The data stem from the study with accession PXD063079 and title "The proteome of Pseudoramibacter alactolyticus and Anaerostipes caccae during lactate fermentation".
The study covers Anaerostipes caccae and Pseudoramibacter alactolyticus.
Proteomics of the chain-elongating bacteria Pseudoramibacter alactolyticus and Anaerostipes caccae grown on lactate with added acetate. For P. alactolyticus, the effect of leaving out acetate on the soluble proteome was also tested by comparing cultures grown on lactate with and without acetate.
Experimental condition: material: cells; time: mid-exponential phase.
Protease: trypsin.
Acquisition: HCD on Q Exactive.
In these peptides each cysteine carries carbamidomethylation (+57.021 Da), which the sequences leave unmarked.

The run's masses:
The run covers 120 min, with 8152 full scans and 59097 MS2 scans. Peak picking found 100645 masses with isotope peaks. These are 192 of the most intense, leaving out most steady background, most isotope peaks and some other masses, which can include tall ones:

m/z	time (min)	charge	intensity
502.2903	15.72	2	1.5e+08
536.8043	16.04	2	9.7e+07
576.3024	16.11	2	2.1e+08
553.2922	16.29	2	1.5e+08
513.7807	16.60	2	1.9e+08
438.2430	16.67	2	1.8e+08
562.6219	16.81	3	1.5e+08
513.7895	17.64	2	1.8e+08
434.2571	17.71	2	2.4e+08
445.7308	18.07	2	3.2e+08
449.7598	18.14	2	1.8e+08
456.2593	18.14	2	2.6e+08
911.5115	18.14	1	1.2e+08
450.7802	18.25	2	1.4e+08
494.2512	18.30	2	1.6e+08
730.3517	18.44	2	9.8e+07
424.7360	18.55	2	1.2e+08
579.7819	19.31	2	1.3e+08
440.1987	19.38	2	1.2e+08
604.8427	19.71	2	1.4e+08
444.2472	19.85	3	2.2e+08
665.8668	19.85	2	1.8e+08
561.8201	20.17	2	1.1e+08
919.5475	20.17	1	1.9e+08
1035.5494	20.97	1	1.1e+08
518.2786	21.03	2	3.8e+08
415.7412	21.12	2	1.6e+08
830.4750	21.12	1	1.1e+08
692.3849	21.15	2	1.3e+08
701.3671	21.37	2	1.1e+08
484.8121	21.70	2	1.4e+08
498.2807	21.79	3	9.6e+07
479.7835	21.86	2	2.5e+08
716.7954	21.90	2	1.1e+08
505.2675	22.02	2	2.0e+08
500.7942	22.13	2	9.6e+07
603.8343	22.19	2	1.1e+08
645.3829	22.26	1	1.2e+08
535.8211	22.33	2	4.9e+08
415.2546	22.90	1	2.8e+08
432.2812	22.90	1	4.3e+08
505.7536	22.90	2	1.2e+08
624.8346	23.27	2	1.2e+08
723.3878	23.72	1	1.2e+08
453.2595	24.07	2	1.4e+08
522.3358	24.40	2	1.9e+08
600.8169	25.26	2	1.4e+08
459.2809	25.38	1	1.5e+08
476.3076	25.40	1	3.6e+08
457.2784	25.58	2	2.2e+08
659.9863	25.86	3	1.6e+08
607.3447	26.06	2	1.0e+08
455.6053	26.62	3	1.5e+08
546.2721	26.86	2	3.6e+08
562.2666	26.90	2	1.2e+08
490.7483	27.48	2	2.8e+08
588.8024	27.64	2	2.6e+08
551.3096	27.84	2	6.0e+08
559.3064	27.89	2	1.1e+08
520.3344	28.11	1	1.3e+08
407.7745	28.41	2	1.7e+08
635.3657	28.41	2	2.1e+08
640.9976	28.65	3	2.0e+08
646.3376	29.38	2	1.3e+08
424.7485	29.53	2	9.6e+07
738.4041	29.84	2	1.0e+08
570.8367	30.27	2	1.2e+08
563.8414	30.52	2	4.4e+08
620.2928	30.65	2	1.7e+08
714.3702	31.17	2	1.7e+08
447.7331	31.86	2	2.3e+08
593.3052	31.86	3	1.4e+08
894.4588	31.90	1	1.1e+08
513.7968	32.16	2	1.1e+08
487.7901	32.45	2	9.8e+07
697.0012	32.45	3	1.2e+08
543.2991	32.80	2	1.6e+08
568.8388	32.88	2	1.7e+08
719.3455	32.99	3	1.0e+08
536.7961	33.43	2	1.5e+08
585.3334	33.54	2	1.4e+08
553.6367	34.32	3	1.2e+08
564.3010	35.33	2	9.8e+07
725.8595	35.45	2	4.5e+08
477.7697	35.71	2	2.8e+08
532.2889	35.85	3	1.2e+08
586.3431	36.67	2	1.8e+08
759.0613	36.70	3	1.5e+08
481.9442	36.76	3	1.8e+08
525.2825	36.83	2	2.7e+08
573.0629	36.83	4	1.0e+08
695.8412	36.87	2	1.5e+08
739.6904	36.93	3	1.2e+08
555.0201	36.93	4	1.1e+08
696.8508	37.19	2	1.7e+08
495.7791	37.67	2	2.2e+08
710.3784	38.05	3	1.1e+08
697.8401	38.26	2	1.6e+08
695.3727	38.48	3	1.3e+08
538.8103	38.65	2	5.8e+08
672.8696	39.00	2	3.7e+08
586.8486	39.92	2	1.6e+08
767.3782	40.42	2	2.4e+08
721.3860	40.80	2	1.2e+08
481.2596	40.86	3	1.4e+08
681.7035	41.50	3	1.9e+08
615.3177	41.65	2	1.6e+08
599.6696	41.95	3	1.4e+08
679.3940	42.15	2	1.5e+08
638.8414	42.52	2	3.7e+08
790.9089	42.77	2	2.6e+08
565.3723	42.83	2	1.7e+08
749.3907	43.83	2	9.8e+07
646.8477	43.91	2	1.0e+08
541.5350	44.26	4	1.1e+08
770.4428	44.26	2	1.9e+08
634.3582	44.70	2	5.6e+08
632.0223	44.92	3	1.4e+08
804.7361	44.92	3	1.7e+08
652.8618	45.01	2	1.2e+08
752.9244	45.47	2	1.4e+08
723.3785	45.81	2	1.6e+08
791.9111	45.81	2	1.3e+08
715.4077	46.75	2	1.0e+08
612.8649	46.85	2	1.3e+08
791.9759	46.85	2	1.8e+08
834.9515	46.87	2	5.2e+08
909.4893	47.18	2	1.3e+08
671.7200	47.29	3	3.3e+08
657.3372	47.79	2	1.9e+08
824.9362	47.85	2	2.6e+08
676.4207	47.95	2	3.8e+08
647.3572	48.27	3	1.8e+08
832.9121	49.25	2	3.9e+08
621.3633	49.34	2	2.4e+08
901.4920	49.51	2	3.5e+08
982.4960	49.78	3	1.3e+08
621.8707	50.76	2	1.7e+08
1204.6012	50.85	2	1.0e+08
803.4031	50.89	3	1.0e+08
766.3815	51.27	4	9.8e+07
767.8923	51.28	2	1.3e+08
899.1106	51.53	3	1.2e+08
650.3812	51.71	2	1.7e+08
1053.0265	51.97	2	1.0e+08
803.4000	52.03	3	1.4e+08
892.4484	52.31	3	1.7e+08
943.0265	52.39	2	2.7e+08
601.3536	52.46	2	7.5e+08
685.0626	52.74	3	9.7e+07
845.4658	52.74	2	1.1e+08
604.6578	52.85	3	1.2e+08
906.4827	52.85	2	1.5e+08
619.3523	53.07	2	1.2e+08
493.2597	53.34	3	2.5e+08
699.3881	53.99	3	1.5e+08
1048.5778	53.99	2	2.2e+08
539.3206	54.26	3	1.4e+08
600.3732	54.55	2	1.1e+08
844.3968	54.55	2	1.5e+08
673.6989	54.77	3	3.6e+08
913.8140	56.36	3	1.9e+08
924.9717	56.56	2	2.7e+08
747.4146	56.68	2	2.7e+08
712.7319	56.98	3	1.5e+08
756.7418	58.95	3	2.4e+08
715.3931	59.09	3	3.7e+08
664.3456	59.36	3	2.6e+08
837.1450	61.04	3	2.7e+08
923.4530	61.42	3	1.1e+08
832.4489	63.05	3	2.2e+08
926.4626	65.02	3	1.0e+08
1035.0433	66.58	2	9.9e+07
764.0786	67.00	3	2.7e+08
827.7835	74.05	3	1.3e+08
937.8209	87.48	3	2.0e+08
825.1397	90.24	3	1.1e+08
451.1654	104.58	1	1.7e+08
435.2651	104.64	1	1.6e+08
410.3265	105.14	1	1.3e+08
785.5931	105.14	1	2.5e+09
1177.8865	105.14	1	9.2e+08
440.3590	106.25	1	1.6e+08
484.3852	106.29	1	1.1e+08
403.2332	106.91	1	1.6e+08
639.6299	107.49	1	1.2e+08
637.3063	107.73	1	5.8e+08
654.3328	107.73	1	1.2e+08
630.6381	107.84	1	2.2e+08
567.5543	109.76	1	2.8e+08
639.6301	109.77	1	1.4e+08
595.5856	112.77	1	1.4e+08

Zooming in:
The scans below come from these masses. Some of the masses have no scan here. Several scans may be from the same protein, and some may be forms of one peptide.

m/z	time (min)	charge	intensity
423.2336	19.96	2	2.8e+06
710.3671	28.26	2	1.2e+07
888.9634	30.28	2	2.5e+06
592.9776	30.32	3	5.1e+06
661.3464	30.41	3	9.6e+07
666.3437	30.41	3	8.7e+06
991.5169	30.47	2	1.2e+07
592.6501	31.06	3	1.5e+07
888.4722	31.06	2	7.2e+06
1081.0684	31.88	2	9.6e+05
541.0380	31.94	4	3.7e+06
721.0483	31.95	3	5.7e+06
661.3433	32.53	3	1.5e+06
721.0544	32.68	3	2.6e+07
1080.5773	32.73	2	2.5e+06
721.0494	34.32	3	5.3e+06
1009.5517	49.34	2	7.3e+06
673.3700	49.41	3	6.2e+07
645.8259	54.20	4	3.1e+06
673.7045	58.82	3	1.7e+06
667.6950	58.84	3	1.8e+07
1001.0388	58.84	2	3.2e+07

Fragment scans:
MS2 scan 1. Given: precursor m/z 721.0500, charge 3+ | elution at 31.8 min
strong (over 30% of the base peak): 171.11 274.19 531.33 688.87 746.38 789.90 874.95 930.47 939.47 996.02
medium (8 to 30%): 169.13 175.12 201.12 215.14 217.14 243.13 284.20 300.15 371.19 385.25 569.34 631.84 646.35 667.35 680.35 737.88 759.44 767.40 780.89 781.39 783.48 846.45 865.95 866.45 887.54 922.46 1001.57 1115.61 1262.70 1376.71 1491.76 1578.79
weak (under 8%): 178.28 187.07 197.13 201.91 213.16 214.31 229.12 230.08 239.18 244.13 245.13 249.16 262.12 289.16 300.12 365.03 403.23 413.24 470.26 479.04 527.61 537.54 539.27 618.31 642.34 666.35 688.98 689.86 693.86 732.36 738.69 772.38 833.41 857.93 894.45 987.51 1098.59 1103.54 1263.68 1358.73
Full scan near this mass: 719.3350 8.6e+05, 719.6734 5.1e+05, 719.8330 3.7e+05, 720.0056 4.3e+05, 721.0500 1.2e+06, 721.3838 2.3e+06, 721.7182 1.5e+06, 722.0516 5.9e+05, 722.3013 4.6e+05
Ions assigned: 171.11: b2 | 175.12: y1 | 187.07: int EG | 201.12: int LS | 213.16: int VI | 215.14: int IE-CO | 229.12: int LD | 230.08: int N[Deamidated]N | 243.13: int IE | 262.12: int NF | 274.19: y2 | 284.20: b3 | 300.15: int IEG | 385.25: a4 | 403.23: y3 | 413.24: b4 | 470.26: b5 | 531.33: y4 | 631.84: y10(2+) | 646.35: y5 | 680.35: y11-NH3(2+) | 688.87: y11(2+) | 737.88: y12-NH3(2+) | 746.38: y12(2+) | 759.44: y6 | 767.40: b8-H2O | 780.89: y13-H2O(2+) | 781.39: y13-NH3(2+) | 789.90: y13(2+) | 846.45: y14(2+) | 865.95: y15-H2O(2+) | 866.45: y15-NH3(2+) | 874.95: y15(2+) | 887.54: y7 | 930.47: y16-H2O(2+) | 939.47: y16(2+) | 987.51: y17-NH3(2+) | 996.02: y17(2+) | 1001.57: y8 | 1098.59: y9-NH3 | 1115.61: y9 | 1262.70: y10 | 1358.73: y11-H2O | 1491.76: y12 | 1578.79: y13
Proposed sequence: AVIEGLSN[Deamidated]NFNNKLDKEVR
Confidence: 0.98
Source protein: Glucose-6-phosphate isomerase (pgi, B0MH85, Anaerostipes caccae)

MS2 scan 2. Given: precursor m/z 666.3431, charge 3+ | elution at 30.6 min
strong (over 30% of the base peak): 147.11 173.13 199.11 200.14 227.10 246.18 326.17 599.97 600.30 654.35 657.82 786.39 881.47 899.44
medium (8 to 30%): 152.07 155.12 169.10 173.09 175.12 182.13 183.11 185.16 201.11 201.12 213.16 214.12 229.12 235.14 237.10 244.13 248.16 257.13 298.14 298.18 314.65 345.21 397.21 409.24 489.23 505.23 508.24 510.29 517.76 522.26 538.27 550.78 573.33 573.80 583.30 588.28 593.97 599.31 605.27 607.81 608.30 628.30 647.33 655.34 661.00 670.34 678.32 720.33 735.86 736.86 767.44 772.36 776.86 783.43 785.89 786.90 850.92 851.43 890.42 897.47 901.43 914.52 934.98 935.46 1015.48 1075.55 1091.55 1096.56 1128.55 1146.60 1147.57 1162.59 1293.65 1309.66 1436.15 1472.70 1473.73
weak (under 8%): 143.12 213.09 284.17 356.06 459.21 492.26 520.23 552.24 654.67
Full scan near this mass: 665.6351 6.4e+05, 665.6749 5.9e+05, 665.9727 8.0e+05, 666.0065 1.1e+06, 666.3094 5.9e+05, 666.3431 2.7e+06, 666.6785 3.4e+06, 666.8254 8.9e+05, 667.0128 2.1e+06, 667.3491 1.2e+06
Ions assigned: no assignments
Proposed sequence: unknown

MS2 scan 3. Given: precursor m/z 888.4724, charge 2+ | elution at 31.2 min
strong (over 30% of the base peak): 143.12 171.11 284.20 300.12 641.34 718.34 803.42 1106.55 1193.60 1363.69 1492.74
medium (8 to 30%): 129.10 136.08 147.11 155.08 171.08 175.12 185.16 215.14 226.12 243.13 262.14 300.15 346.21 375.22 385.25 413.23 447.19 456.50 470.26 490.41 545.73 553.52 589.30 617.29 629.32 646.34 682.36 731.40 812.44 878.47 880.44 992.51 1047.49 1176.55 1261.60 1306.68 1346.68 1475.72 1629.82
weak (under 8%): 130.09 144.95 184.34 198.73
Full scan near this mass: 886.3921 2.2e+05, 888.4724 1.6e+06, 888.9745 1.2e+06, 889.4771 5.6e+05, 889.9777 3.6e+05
Against scan 1, the neutral mass is about 385.20 Da lighter. The peaks in common include that scan's b2, b3, b4 and b5. Shifted by that mass, divided by the ion's charge: scan 1's y12 to 1106.55 (y9 here), y13 to 1193.60 (y10 here), y15(2+) to 682.36 (y12(2+) here), y17(2+) to 803.42 (y14(2+) here).
Ions assigned: 129.10: y1-H2O | 130.09: y1-NH3 | 143.12: a2 | 147.11: y1 | 171.11: b2 | 215.14: int IE-CO | 243.13: int IE | 262.14: y2 | 284.20: b3 | 300.15: int IEG | 375.22: y3 | 385.25: a4 | 413.23: b4 | 470.26: b5 | 682.36: y12(2+) | 731.40: y6 | 803.42: y14(2+) | 878.47: y7 | 880.44: b9-H2O | 992.51: y8 | 1106.55: y9 | 1176.55: y10-NH3 | 1193.60: y10 | 1306.68: y11 | 1346.68: y12-NH3 | 1363.69: y12 | 1475.72: y13-NH3 | 1492.74: y13 | 1629.82: b15
Proposed sequence: AVIEGLSNNFNNKLDK
Confidence: 0.99
Source protein: Glucose-6-phosphate isomerase (pgi, B0MH85, Anaerostipes caccae)

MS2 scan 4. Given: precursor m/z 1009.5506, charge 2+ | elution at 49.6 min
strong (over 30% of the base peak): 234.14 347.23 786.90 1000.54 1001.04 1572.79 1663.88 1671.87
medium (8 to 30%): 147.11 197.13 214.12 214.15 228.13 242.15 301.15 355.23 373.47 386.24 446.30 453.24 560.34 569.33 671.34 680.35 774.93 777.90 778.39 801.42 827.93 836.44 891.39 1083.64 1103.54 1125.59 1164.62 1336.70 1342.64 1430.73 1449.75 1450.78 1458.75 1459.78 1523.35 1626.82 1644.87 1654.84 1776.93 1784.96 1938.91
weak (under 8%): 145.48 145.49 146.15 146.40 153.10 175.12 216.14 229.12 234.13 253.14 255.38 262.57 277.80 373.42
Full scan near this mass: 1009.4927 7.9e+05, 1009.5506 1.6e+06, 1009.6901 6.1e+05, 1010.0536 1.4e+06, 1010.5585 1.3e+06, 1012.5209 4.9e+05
Ions assigned: 147.11: y1 | 214.12: int VN | 214.15: a2 | 216.14: y2-H2O | 229.12: int ID | 234.14: y2 | 242.15: b2 | 301.15: int SVN | 347.23: y3 | 355.23: b3 | 446.30: y4 | 453.24: b4-NH3 | 560.34: y5 | 569.33: b5 | 671.34: b12-H2O(2+) | 680.35: b12(2+) | 774.93: y14(2+) | 777.90: b14-H2O(2+) | 778.39: b14-NH3(2+) | 786.90: b14(2+) | 827.93: b15-NH3(2+) | 836.44: b15(2+) | 1000.54: precursor-H2O(2+) | 1001.04: precursor-NH3(2+) | 1125.59: b10 | 1164.62: y10 | 1336.70: y12 | 1342.64: b12-NH3 | 1449.75: y13 | 1458.75: b13 | 1572.79: b14 | 1654.84: b15-NH3 | 1663.88: y15 | 1671.87: b15 | 1776.93: y16 | 1784.96: b16
Proposed sequence: QLIDVIGDRDFSVNVISK
Confidence: 0.99
Source protein: Glucose-6-phosphate isomerase (pgi, B0MH85, Anaerostipes caccae)

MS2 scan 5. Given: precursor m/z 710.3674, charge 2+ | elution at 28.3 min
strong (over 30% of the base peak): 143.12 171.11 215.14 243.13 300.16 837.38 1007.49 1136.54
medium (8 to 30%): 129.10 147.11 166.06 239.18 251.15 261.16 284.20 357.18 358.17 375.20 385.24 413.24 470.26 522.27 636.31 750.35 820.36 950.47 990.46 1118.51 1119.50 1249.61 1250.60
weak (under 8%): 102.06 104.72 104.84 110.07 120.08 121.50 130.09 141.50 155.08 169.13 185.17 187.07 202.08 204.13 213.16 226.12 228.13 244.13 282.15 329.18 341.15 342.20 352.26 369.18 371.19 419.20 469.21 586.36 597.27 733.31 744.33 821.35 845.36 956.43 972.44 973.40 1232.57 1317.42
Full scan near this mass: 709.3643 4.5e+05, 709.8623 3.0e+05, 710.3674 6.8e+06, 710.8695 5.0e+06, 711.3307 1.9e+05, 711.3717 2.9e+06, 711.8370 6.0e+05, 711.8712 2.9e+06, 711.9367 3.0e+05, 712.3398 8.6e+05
Relative to scan 3, the neutral mass is about 356.21 Da lighter. Shared peaks include scan 3's b2, b3, b4, b5 and y1. Moved by the same mass: that scan's y6 to 375.20 (y3 here), y7 to 522.27 (y4 here), y8 to 636.31 (y5 here), y9 to 750.35 (y6 here), y10 to 837.38 (y7 here).
Ions assigned: 102.06: immonium E | 120.08: immonium F | 129.10: y1-H2O | 130.09: y1-NH3 | 143.12: a2 | 147.11: y1 | 171.11: b2 | 185.17: int VI-CO | 187.07: int EG | 202.08: int SN | 213.16: int VI | 215.14: int IE-CO | 243.13: int IE | 244.13: y2-NH3 | 261.16: y2 | 282.15: int IEG-H2O | 284.20: b3 | 300.16: int IEG | 342.20: int VIE | 358.17: y3-NH3 | 375.20: y3 | 385.24: a4 | 413.24: b4 | 419.20: y7(2+) | 470.26: b5 | 522.27: y4 | 636.31: y5 | 750.35: y6 | 820.36: y7-NH3 | 837.38: y7 | 950.47: y8 | 990.46: y9-NH3 | 1007.49: y9 | 1118.51: y10-H2O | 1119.50: y10-NH3 | 1136.54: y10 | 1249.61: y11
Proposed sequence: AVIEGLSNNFNNK
Confidence: 0.99
Source protein: Glucose-6-phosphate isomerase (pgi, B0MH85, Anaerostipes caccae)

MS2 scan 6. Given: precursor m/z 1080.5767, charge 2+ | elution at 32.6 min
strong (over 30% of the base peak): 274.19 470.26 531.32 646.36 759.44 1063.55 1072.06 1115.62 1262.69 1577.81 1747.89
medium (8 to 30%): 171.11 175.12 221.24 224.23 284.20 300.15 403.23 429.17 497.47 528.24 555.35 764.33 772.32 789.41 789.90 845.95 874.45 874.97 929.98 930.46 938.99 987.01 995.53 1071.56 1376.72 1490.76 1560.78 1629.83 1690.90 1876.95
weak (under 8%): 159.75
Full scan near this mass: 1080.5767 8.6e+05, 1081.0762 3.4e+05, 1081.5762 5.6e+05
Against scan 1, the neutral mass is about 0.99 Da lighter. Recurring here: scan 1's y1, y2, y3, y4, y5, y6, y9 and y10. Moved by the same mass, divided by the ion's charge: that scan's y12 to 1490.76, y13 to 1577.81, y13(2+) to 789.41, y14(2+) to 845.95, y15(2+) to 874.45.
Ions assigned: 171.11: b2 | 175.12: y1 | 274.19: y2 | 284.20: b3 | 300.15: int IEG | 403.23: y3 | 470.26: b5 | 531.32: y4 | 646.36: y5 | 759.44: y6 | 789.41: y13(2+) | 845.95: y14(2+) | 874.45: y15(2+) | 929.98: y16-H2O(2+) | 930.46: y16-NH3(2+) | 938.99: y16(2+) | 987.01: y17-NH3(2+) | 995.53: y17(2+) | 1071.56: precursor-H2O(2+) | 1072.06: precursor-NH3(2+) | 1115.62: y9 | 1262.69: y10 | 1376.72: y11 | 1490.76: y12 | 1560.78: y13-NH3 | 1577.81: y13 | 1629.83: b15 | 1690.90: y14 | 1747.89: y15 | 1876.95: y16
Proposed sequence: AVIEGLSNNFNNKLDKEVR
Confidence: 0.99
Source protein: Glucose-6-phosphate isomerase (pgi, B0MH85, Anaerostipes caccae)

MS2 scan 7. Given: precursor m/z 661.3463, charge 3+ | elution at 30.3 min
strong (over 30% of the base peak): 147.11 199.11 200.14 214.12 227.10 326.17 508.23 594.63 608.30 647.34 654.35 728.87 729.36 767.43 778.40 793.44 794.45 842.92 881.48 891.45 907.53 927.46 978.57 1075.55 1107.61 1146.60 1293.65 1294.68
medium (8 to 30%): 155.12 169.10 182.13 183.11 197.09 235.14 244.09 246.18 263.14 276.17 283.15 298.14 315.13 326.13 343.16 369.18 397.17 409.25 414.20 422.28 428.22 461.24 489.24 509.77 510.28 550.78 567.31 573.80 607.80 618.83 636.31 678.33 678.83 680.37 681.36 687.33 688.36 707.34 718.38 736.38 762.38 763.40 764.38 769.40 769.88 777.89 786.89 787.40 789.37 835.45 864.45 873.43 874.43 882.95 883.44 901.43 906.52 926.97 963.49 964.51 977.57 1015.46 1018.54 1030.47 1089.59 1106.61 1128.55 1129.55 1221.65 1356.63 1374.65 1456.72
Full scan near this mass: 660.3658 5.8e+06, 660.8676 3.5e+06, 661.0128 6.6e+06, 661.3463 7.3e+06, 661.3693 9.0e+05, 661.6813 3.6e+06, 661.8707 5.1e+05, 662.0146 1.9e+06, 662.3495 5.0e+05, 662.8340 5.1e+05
Ions assigned: 147.11: y1 | 169.10: int AP | 182.13: b2-H2O | 183.11: b2-NH3 | 199.11: int PE-CO | 200.14: b2 | 227.10: int PE | 235.14: int VY-CO | 246.18: y2 | 263.14: int VY | 298.14: int APE | 326.17: int PEV | 409.25: y3 | 489.24: int PEVY | 509.77: y9(2+) | 510.28: y9(2+)+i | 550.78: b10(2+) | 567.31: y5 | 573.80: y11(2+) | 594.63: y16(3+) | 607.80: b11(2+) | 608.30: b11(2+)+i | 636.31: int PEVYF | 647.34: y12(2+) | 654.35: y6 | 688.36: b6 | 707.34: int PEVYFA | 728.87: y13(2+) | 729.36: y13(2+)+i | 736.38: b14(2+) | 767.43: y7 | 769.40: y14-H2O(2+) | 769.88: y14-NH3(2+) | 777.89: b15-H2O(2+) | 778.40: y14(2+) | 786.89: b15(2+) | 835.45: b7 | 842.92: y15(2+) | 864.45: y8-NH3 | 881.48: y8 | 882.95: y16-NH3(2+) | 891.45: y16(2+) | 926.97: y17(2+) | 927.46: y17(2+)+i | 963.49: b9 | 1018.54: y9 | 1075.55: y10 | 1129.55: y11-NH3 | 1146.60: y11 | 1293.65: y12 | 1456.72: y13
Proposed sequence: KAPEVYFAGHNISGTYVK with an M+1 precursor
Confidence: 0.99
Source protein: Glucose-6-phosphate isomerase (pgi, B0MH85, Anaerostipes caccae)

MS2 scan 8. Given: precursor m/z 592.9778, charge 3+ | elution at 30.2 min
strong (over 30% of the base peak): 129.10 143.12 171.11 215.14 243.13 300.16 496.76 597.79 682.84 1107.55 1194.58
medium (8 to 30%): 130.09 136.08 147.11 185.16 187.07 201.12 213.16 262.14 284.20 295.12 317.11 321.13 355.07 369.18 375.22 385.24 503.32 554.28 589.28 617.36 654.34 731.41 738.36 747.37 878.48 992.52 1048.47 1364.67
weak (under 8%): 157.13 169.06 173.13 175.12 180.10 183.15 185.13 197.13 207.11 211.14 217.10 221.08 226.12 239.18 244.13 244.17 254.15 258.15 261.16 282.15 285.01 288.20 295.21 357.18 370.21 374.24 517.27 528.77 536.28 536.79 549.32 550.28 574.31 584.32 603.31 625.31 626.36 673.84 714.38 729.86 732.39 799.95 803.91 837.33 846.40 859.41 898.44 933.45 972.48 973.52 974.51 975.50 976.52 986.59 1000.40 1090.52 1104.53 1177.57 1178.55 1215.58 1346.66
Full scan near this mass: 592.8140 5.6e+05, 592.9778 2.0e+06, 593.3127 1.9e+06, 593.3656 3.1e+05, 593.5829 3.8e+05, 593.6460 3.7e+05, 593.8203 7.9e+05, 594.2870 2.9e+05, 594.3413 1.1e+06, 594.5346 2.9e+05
Compared with scan 3, this peptide measures about 0.98 Da heavier. Recurring here: scan 3's b2, b3, y1, y2, y3, y6, y7 and y8. Moved by the same mass, divided by the ion's charge: scan 3's y9 to 1107.55, y10 to 1194.58, y12 to 1364.67, y12(2+) to 682.84, y14(2+) to 803.91.
Ions assigned: 129.10: y1-H2O | 130.09: y1-NH3 | 143.12: a2 | 147.11: y1 | 169.06: int EG-H2O | 171.11: b2 | 173.13: int LS-CO | 185.16: int VI-CO | 187.07: int EG | 201.12: int LS | 213.16: int VI | 215.14: int IE-CO | 243.13: int IE | 244.13: y2-H2O | 258.15: int GLS | 262.14: y2 | 282.15: int IEG-H2O | 284.20: b3 | 300.16: int IEG | 317.11: int SN[Deamidated]N | 375.22: y3 | 496.76: y8(2+) | 503.32: y4 | 554.28: y9(2+) | 589.28: y10-NH3(2+) | 597.79: y10(2+) | 617.36: y5 | 654.34: y11(2+) | 673.84: y12-H2O(2+) | 682.84: y12(2+) | 714.38: y6-NH3 | 731.41: y6 | 738.36: y13-H2O(2+) | 747.37: y13(2+) | 803.91: y14(2+) | 878.48: y7 | 974.51: y8-H2O | 975.50: y8-NH3 | 992.52: y8 | 1090.52: y9-NH3 | 1107.55: y9 | 1194.58: y10 | 1346.66: y12-H2O | 1364.67: y12
Proposed sequence: AVIEGLSN[Deamidated]NFNNKLDK
Confidence: 0.99
Source protein: Glucose-6-phosphate isomerase (pgi, B0MH85, Anaerostipes caccae)

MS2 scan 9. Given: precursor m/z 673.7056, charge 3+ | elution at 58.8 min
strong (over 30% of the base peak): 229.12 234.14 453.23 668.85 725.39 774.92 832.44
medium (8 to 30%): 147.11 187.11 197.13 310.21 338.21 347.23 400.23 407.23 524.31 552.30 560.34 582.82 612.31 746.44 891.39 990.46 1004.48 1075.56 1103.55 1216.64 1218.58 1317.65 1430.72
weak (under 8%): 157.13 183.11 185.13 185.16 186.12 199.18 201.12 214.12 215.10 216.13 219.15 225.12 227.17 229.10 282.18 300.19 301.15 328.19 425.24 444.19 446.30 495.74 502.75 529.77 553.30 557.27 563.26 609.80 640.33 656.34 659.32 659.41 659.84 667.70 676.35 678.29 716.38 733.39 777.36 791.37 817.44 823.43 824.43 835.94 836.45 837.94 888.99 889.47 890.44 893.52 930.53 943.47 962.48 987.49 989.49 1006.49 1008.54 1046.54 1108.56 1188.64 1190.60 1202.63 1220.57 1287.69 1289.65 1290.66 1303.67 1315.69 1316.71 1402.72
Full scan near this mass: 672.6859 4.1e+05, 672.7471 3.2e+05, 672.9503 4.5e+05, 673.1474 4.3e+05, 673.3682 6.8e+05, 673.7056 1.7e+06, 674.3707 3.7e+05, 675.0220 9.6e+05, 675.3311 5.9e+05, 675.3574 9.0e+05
Ions assigned: 147.11: y1 | 183.11: int IS-H2O | 186.12: int VN-CO | 187.11: int SV | 199.18: int LI-CO | 201.12: int IS | 214.12: int VN | 215.10: int DV | 216.13: y2-H2O | 225.12: b2-NH3 | 227.17: int LI | 229.12: int ID | 234.14: y2 | 282.18: int VIS-H2O | 300.19: int VIS | 301.15: int SVN | 328.19: int IDV | 338.21: b3-NH3 | 347.23: y3 | 444.19: int GDRD | 446.30: y4 | 453.23: b4-NH3 | 552.30: b5-NH3 | 560.34: y5 | 582.82: y10(2+) | 640.33: y11(2+) | 659.41: y6 | 659.84: y12-H2O(2+) | 667.70: precursor-NH3(3+) | 668.85: y12(2+) | 716.38: y13-H2O(2+) | 725.39: y13(2+) | 746.44: y7 | 774.92: y14(2+) | 823.43: y15-H2O(2+) | 832.44: y15(2+) | 888.99: y16(2+) | 1008.54: y9 | 1108.56: b10-NH3
Proposed sequence: QLIDVIGDRDFSVNVISK with an M+1 precursor
Confidence: 0.85
Lower-ranked matches: Q[Deamidated]LIDVIGDRDFSVNVISK (0.10)
Either deamidation, or the instrument picked a heavier isotope.
Source protein: Glucose-6-phosphate isomerase (pgi, B0MH85, Anaerostipes caccae)

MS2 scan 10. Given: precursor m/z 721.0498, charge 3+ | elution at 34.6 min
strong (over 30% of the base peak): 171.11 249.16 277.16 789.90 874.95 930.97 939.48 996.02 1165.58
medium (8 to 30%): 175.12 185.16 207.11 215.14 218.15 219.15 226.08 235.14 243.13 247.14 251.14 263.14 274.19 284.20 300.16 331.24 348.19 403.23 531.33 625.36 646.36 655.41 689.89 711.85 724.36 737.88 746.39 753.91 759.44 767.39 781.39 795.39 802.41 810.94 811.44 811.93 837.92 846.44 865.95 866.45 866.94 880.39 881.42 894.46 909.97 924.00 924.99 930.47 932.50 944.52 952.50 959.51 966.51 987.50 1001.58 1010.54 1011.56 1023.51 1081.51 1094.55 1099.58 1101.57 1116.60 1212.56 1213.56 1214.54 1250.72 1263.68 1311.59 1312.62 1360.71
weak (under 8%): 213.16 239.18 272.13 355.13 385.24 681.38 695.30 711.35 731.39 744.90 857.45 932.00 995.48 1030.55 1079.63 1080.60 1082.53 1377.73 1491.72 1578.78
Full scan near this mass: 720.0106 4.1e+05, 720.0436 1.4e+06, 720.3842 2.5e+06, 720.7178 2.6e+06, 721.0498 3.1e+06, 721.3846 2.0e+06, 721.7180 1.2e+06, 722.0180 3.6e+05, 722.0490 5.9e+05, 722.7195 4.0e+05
Same precursor as scan 1, but 3 min later. A modification may sit on another residue here, which would move the fragments between the two sites. Shared peaks include that scan's y8, y12(2+), y13, y13(2+), y14(2+), y15(2+), y16(2+) and y17(2+).
Ions assigned: 171.11: b2 | 175.12: y1 | 185.16: int VI-CO | 213.16: int VI | 215.14: int IE-CO | 243.13: int IE | 274.19: y2 | 284.20: b3 | 300.16: int IEG | 403.23: y3 | 531.33: y4 | 646.36: y5 | 746.39: y12(2+) | 759.44: y6 | 767.39: b8-NH3 | 781.39: y13-NH3(2+) | 789.90: y13(2+) | 837.92: y14-NH3(2+) | 846.44: y14(2+) | 865.95: y15-H2O(2+) | 866.45: y15-NH3(2+) | 866.94: y15-NH3(2+)+i | 874.95: y15(2+) | 930.47: y16-H2O(2+) | 930.97: y16-NH3(2+) | 939.48: y16(2+) | 987.50: y17-NH3(2+) | 996.02: y17(2+) | 1001.58: y8 | 1099.58: y9-NH3 | 1116.60: y9 | 1263.68: y10 | 1360.71: y11-NH3 | 1377.73: y11 | 1578.78: y13
Proposed sequence: AVIEGLSNNFN[Deamidated]NKLDKEVR
Confidence: 0.95
Lower-ranked matches: AVIEGLSNNFNN[Deamidated]KLDKEVR (0.05)
The peaks do not settle the modification site.
Source protein: Glucose-6-phosphate isomerase (pgi, B0MH85, Anaerostipes caccae)

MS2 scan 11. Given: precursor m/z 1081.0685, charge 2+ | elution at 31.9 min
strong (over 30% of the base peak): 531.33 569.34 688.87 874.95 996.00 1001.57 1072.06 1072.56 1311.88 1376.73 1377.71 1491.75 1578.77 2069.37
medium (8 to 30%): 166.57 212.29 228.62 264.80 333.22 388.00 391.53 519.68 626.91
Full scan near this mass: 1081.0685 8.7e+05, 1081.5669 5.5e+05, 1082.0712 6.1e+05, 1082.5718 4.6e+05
Same neutral mass as scan 10, in a different charge state, but 3 min earlier. A modification may sit on another residue here, which would move the fragments between the two sites. Recurring here: scan 10's y4, y8, y13, y15(2+) and y17(2+).
Ions assigned: 531.33: y4 | 688.87: y11(2+) | 874.95: y15(2+) | 996.00: y17(2+) | 1001.57: y8 | 1072.06: precursor-H2O(2+) | 1072.56: precursor-NH3(2+) | 1376.73: y11 | 1491.75: y12 | 1578.77: y13
Proposed sequence: AVIEGLSN[Deamidated]NFNNKLDKEVR
Confidence: 0.75
Lower-ranked matches: AVIEGLSNNFN[Deamidated]NKLDKEVR (0.10)
The peaks do not settle the modification site.
Source protein: Glucose-6-phosphate isomerase (pgi, B0MH85, Anaerostipes caccae)

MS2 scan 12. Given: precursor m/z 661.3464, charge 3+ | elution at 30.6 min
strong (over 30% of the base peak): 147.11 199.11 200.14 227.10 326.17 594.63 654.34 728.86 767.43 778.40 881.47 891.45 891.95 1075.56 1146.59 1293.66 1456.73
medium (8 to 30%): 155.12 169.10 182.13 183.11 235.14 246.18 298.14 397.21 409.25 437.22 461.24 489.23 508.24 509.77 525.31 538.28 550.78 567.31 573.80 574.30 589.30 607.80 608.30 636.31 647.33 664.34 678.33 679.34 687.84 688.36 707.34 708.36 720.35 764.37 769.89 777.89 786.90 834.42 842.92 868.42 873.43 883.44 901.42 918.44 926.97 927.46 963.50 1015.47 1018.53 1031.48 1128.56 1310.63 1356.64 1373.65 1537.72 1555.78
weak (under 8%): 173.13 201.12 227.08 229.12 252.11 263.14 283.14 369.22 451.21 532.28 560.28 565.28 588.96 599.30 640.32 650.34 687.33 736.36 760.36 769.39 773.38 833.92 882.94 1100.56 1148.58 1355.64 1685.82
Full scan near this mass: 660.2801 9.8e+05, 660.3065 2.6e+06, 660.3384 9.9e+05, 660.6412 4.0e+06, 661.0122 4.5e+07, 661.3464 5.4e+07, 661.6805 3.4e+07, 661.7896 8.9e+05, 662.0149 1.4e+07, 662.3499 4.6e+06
Ions assigned: 147.11: y1 | 169.10: int AP | 173.13: int IS-CO | 182.13: b2-H2O | 183.11: b2-NH3 | 199.11: int PE-CO | 200.14: b2 | 201.12: int IS | 227.10: int PE | 229.12: int EV | 235.14: int VY-CO | 246.18: y2 | 252.11: int HN | 263.14: int VY | 298.14: int APE | 326.17: int PEV | 397.21: int APEV | 409.25: y3 | 489.23: int PEVY | 509.77: y9(2+) | 525.31: b5 | 538.28: y10(2+) | 550.78: b10(2+) | 565.28: y11-NH3(2+) | 567.31: y5 | 573.80: y11(2+) | 574.30: y11(2+)+i | 594.63: y16(3+) | 607.80: b11(2+) | 608.30: b11(2+)+i | 636.31: int PEVYF | 647.33: y12(2+) | 654.34: y6 | 664.34: b12(2+) | 688.36: b6 | 707.34: int PEVYFA | 720.35: y13-NH3(2+) | 728.86: y13(2+) | 767.43: y7 | 769.39: y14-H2O(2+) | 769.89: y14-NH3(2+) | 777.89: b15-H2O(2+) | 778.40: y14(2+) | 786.90: b15(2+) | 833.92: y15-H2O(2+) | 834.42: y15-NH3(2+) | 842.92: y15(2+) | 868.42: b16(2+) | 881.47: y8 | 882.94: y16-NH3(2+) | 883.44: y16-NH3(2+)+i | 891.45: y16(2+) | 891.95: y16(2+)+i | 926.97: y17(2+) | 963.50: b9 | 1018.53: y9 | 1075.56: y10 | 1100.56: b10 | 1146.59: y11 | 1293.66: y12 | 1456.73: y13 | 1555.78: y14
Proposed sequence: KAPEVYFAGHNISGTYVK with an M+1 precursor
Confidence: 0.99
Source protein: Glucose-6-phosphate isomerase (pgi, B0MH85, Anaerostipes caccae)

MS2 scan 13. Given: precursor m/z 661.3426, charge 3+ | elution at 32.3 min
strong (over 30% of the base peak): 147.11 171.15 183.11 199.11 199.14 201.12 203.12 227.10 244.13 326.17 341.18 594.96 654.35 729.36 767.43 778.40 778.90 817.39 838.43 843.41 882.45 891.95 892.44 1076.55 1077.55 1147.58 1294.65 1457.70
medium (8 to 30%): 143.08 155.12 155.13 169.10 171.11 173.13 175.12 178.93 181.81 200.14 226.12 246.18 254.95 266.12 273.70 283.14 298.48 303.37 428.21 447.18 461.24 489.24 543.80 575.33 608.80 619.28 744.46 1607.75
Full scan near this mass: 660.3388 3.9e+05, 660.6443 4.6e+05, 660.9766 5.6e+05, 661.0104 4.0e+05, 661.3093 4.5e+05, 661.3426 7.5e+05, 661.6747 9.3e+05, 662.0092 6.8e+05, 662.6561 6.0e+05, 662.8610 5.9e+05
Ions assigned: 147.11: y1 | 183.11: b2-NH3 | 200.14: b2 | 246.18: y2 | 266.12: int AGH | 326.17: int PEV | 594.96: y16(3+) | 654.35: y6 | 729.36: y13(2+) | 767.43: y7 | 778.90: y14(2+) | 843.41: y15(2+) | 882.45: y8 | 891.95: y16(2+) | 892.44: y16(2+)+i | 1076.55: y10 | 1077.55: y10+i | 1147.58: y11 | 1294.65: y12 | 1457.70: y13
Proposed sequence: KAPEVYFAGHN[Deamidated]ISGTYVK
Confidence: 0.99
Source protein: Glucose-6-phosphate isomerase (pgi, B0MH85, Anaerostipes caccae)

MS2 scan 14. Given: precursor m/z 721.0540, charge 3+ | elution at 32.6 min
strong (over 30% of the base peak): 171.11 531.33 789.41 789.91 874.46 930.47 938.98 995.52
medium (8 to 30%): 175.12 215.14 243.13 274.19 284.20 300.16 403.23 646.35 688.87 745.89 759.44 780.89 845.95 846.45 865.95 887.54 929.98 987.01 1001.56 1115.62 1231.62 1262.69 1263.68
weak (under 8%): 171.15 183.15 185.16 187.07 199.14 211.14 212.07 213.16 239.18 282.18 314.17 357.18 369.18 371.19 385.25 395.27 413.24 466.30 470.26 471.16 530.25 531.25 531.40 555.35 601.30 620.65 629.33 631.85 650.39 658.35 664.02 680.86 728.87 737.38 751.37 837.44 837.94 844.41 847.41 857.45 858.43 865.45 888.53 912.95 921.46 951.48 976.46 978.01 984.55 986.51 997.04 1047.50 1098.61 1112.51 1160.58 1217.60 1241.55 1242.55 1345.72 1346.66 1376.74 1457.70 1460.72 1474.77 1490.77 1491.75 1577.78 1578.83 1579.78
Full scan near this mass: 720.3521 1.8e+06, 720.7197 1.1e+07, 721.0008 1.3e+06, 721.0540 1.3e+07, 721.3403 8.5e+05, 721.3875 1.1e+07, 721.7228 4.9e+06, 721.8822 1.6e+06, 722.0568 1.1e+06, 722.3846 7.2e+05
Ions assigned: 171.11: b2 | 175.12: y1 | 185.16: int VI-CO | 187.07: int EG | 213.16: int VI | 215.14: int IE-CO | 243.13: int IE | 274.19: y2 | 284.20: b3 | 300.16: int IEG | 385.25: a4 | 403.23: y3 | 413.24: b4 | 470.26: b5 | 531.33: y4 | 629.33: y5-NH3 | 631.85: y10(2+) | 646.35: y5 | 664.02: y17(3+) | 688.87: y11(2+) | 737.38: y12-NH3(2+) | 745.89: y12(2+) | 759.44: y6 | 780.89: y13-NH3(2+) | 789.41: y13(2+) | 789.91: y13(2+)+i | 837.44: y14-NH3(2+) | 837.94: y14-NH3(2+)+i | 845.95: y14(2+) | 846.45: y14(2+)+i | 865.45: y15-H2O(2+) | 865.95: y15-NH3(2+) | 874.46: y15(2+) | 887.54: y7 | 929.98: y16-H2O(2+) | 930.47: y16-NH3(2+) | 938.98: y16(2+) | 984.55: y8-NH3 | 986.51: y17-H2O(2+) | 987.01: y17-NH3(2+) | 995.52: y17(2+) | 1115.62: y9 | 1262.69: y10 | 1376.74: y11 | 1490.77: y12
Proposed sequence: AVIEGLSNNFNNKLDKEVR with an M+1 precursor
Confidence: 0.99
Source protein: Glucose-6-phosphate isomerase (pgi, B0MH85, Anaerostipes caccae)

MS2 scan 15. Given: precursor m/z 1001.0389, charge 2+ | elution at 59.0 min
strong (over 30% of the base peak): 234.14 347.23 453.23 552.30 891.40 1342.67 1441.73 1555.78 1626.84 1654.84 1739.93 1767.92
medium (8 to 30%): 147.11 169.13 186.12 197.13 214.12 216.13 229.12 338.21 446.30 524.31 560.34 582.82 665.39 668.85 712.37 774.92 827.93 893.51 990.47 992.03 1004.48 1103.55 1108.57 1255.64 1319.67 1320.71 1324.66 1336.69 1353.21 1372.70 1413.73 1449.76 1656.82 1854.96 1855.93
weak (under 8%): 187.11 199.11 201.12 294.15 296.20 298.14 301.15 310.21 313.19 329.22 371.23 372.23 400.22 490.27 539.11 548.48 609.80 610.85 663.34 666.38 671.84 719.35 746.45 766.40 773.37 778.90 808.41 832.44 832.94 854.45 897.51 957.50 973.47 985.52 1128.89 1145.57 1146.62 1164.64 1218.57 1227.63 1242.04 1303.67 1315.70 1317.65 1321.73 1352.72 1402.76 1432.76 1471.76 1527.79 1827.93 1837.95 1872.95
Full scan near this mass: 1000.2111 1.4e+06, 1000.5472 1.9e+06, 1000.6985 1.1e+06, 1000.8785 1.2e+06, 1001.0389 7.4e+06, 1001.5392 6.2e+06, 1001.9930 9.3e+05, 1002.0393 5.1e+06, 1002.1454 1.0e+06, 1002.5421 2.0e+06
Relative to scan 4, the neutral mass is about 17.02 Da lighter. Shared peaks include scan 4's y2, y3, y4, y5, y10, y12, y13 and y14(2+). Shifted by that mass, divided by the ion's charge: that scan's b3 to 338.21, b5 to 552.30, b10 to 1108.57, b12(2+) to 671.84, b13 to 1441.73.
Ions assigned: 147.11: y1 | 186.12: int VN-CO | 187.11: int SV | 197.13: a2 | 201.12: int IS | 214.12: int VN | 216.13: y2-H2O | 229.12: int ID | 234.14: y2 | 301.15: int SVN | 310.21: a3 | 313.19: int VNV | 329.22: y3-H2O | 338.21: b3 | 347.23: y3 | 400.22: int SVNV | 446.30: y4 | 453.23: b4 | 524.31: a5 | 552.30: b5 | 560.34: y5 | 582.82: y10(2+) | 665.39: b6 | 668.85: y12(2+) | 671.84: b12(2+) | 712.37: b13-H2O(2+) | 746.45: y7 | 766.40: y14-NH3(2+) | 774.92: y14(2+) | 827.93: b15(2+) | 832.44: y15(2+) | 832.94: y15(2+)+i | 893.51: y8 | 992.03: precursor-H2O(2+) | 1108.57: b10 | 1146.62: y10-H2O | 1164.64: y10 | 1227.63: a11 | 1255.64: b11 | 1319.67: y12-NH3 | 1324.66: b12-H2O | 1336.69: y12 | 1342.67: b12 | 1413.73: a13 | 1432.76: y13-NH3 | 1441.73: b13 | 1449.76: y13 | 1527.79: a14 | 1555.78: b14 | 1626.84: a15 | 1654.84: b15 | 1739.93: a16 | 1767.92: b16 | 1837.95: b17-NH3 | 1854.96: b17
Proposed sequence: [Gln->pyro-Glu]-QLIDVIGDRDFSVNVISK
Confidence: 0.99
Source protein: Glucose-6-phosphate isomerase (pgi, B0MH85, Anaerostipes caccae)

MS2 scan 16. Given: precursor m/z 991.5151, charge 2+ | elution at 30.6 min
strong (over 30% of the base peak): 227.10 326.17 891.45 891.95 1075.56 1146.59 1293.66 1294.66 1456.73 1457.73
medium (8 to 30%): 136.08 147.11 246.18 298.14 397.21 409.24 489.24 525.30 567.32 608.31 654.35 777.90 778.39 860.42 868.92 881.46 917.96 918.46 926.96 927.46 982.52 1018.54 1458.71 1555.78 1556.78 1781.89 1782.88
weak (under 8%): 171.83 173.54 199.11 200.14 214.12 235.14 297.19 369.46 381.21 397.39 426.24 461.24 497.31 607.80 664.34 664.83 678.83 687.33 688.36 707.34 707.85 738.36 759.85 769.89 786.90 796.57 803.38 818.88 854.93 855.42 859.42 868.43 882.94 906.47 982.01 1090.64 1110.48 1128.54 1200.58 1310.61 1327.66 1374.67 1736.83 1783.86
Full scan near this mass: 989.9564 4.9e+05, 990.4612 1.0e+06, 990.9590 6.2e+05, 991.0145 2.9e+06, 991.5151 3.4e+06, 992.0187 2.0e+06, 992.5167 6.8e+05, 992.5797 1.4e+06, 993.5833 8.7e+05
Ions assigned: 136.08: immonium Y | 147.11: y1 | 199.11: int PE-CO | 200.14: b2 | 227.10: int PE | 246.18: y2 | 297.19: b3 | 298.14: int APE | 326.17: int PEV | 397.21: int APEV | 409.24: y3 | 426.24: b4 | 489.24: int PEVY | 497.31: a5 | 525.30: b5 | 567.32: y5 | 607.80: b11(2+) | 608.31: b11(2+)+i | 654.35: y6 | 664.34: b12(2+) | 688.36: b6 | 707.34: int PEVYFA | 707.85: b13(2+) | 769.89: y14-NH3(2+) | 777.90: b15-H2O(2+) | 778.39: y14(2+) | 786.90: b15(2+) | 859.42: b16-H2O(2+) | 868.43: b16(2+) | 868.92: b16(2+)+i | 881.46: y8 | 882.94: y16-NH3(2+) | 891.45: y16(2+) | 891.95: y16(2+)+i | 906.47: b8 | 917.96: b17(2+) | 918.46: y17-NH3(2+) | 926.96: y17(2+) | 927.46: y17(2+)+i | 982.01: precursor-H2O(2+) | 982.52: precursor-NH3(2+) | 1018.54: y9 | 1075.56: y10 | 1146.59: y11 | 1293.66: y12 | 1294.66: y12+i | 1327.66: b12 | 1456.73: y13 | 1457.73: y13+i | 1555.78: y14 | 1556.78: y14+i | 1781.89: y16 | 1782.88: y16+i
Proposed sequence: KAPEVYFAGHNISGTYVK with an M+1 precursor
Confidence: 0.99
Source protein: Glucose-6-phosphate isomerase (pgi, B0MH85, Anaerostipes caccae)

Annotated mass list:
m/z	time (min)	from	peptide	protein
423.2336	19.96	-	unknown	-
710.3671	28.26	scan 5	AVIEGLSNNFNNK	pgi
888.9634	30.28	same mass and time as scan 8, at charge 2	AVIEGLSN[Deamidated]NFNNKLDK	pgi
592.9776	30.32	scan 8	AVIEGLSN[Deamidated]NFNNKLDK	pgi
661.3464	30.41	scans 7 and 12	KAPEVYFAGHNISGTYVK with an M+1 precursor	pgi
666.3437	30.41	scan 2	unknown	-
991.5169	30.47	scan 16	KAPEVYFAGHNISGTYVK with an M+1 precursor	pgi
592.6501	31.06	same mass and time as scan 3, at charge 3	AVIEGLSNNFNNKLDK	pgi
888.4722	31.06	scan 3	AVIEGLSNNFNNKLDK	pgi
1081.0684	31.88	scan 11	AVIEGLSN[Deamidated]NFNNKLDKEVR (site uncertain)	pgi
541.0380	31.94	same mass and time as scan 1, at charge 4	AVIEGLSN[Deamidated]NFNNKLDKEVR	pgi
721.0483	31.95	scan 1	AVIEGLSN[Deamidated]NFNNKLDKEVR	pgi
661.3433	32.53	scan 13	KAPEVYFAGHN[Deamidated]ISGTYVK	pgi
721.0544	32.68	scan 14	AVIEGLSNNFNNKLDKEVR with an M+1 precursor	pgi
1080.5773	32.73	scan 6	AVIEGLSNNFNNKLDKEVR	pgi
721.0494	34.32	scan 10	AVIEGLSNNFN[Deamidated]NKLDKEVR (site uncertain)	pgi
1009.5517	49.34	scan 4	QLIDVIGDRDFSVNVISK	pgi
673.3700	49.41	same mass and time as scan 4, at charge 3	QLIDVIGDRDFSVNVISK	pgi
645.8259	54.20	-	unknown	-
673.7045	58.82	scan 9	QLIDVIGDRDFSVNVISK with an M+1 precursor	pgi
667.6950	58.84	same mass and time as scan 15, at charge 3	[Gln->pyro-Glu]-QLIDVIGDRDFSVNVISK	pgi
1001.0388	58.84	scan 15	[Gln->pyro-Glu]-QLIDVIGDRDFSVNVISK	pgi

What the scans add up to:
- Scans 1, 3, 4, 5, 6, 7, 8, 9, 10, 11, 12, 13, 14, 15 and 16: 5 peptides of Glucose-6-phosphate isomerase (pgi, B0MH85, Anaerostipes caccae). These scans cover residues 90-144 of its 448 residues.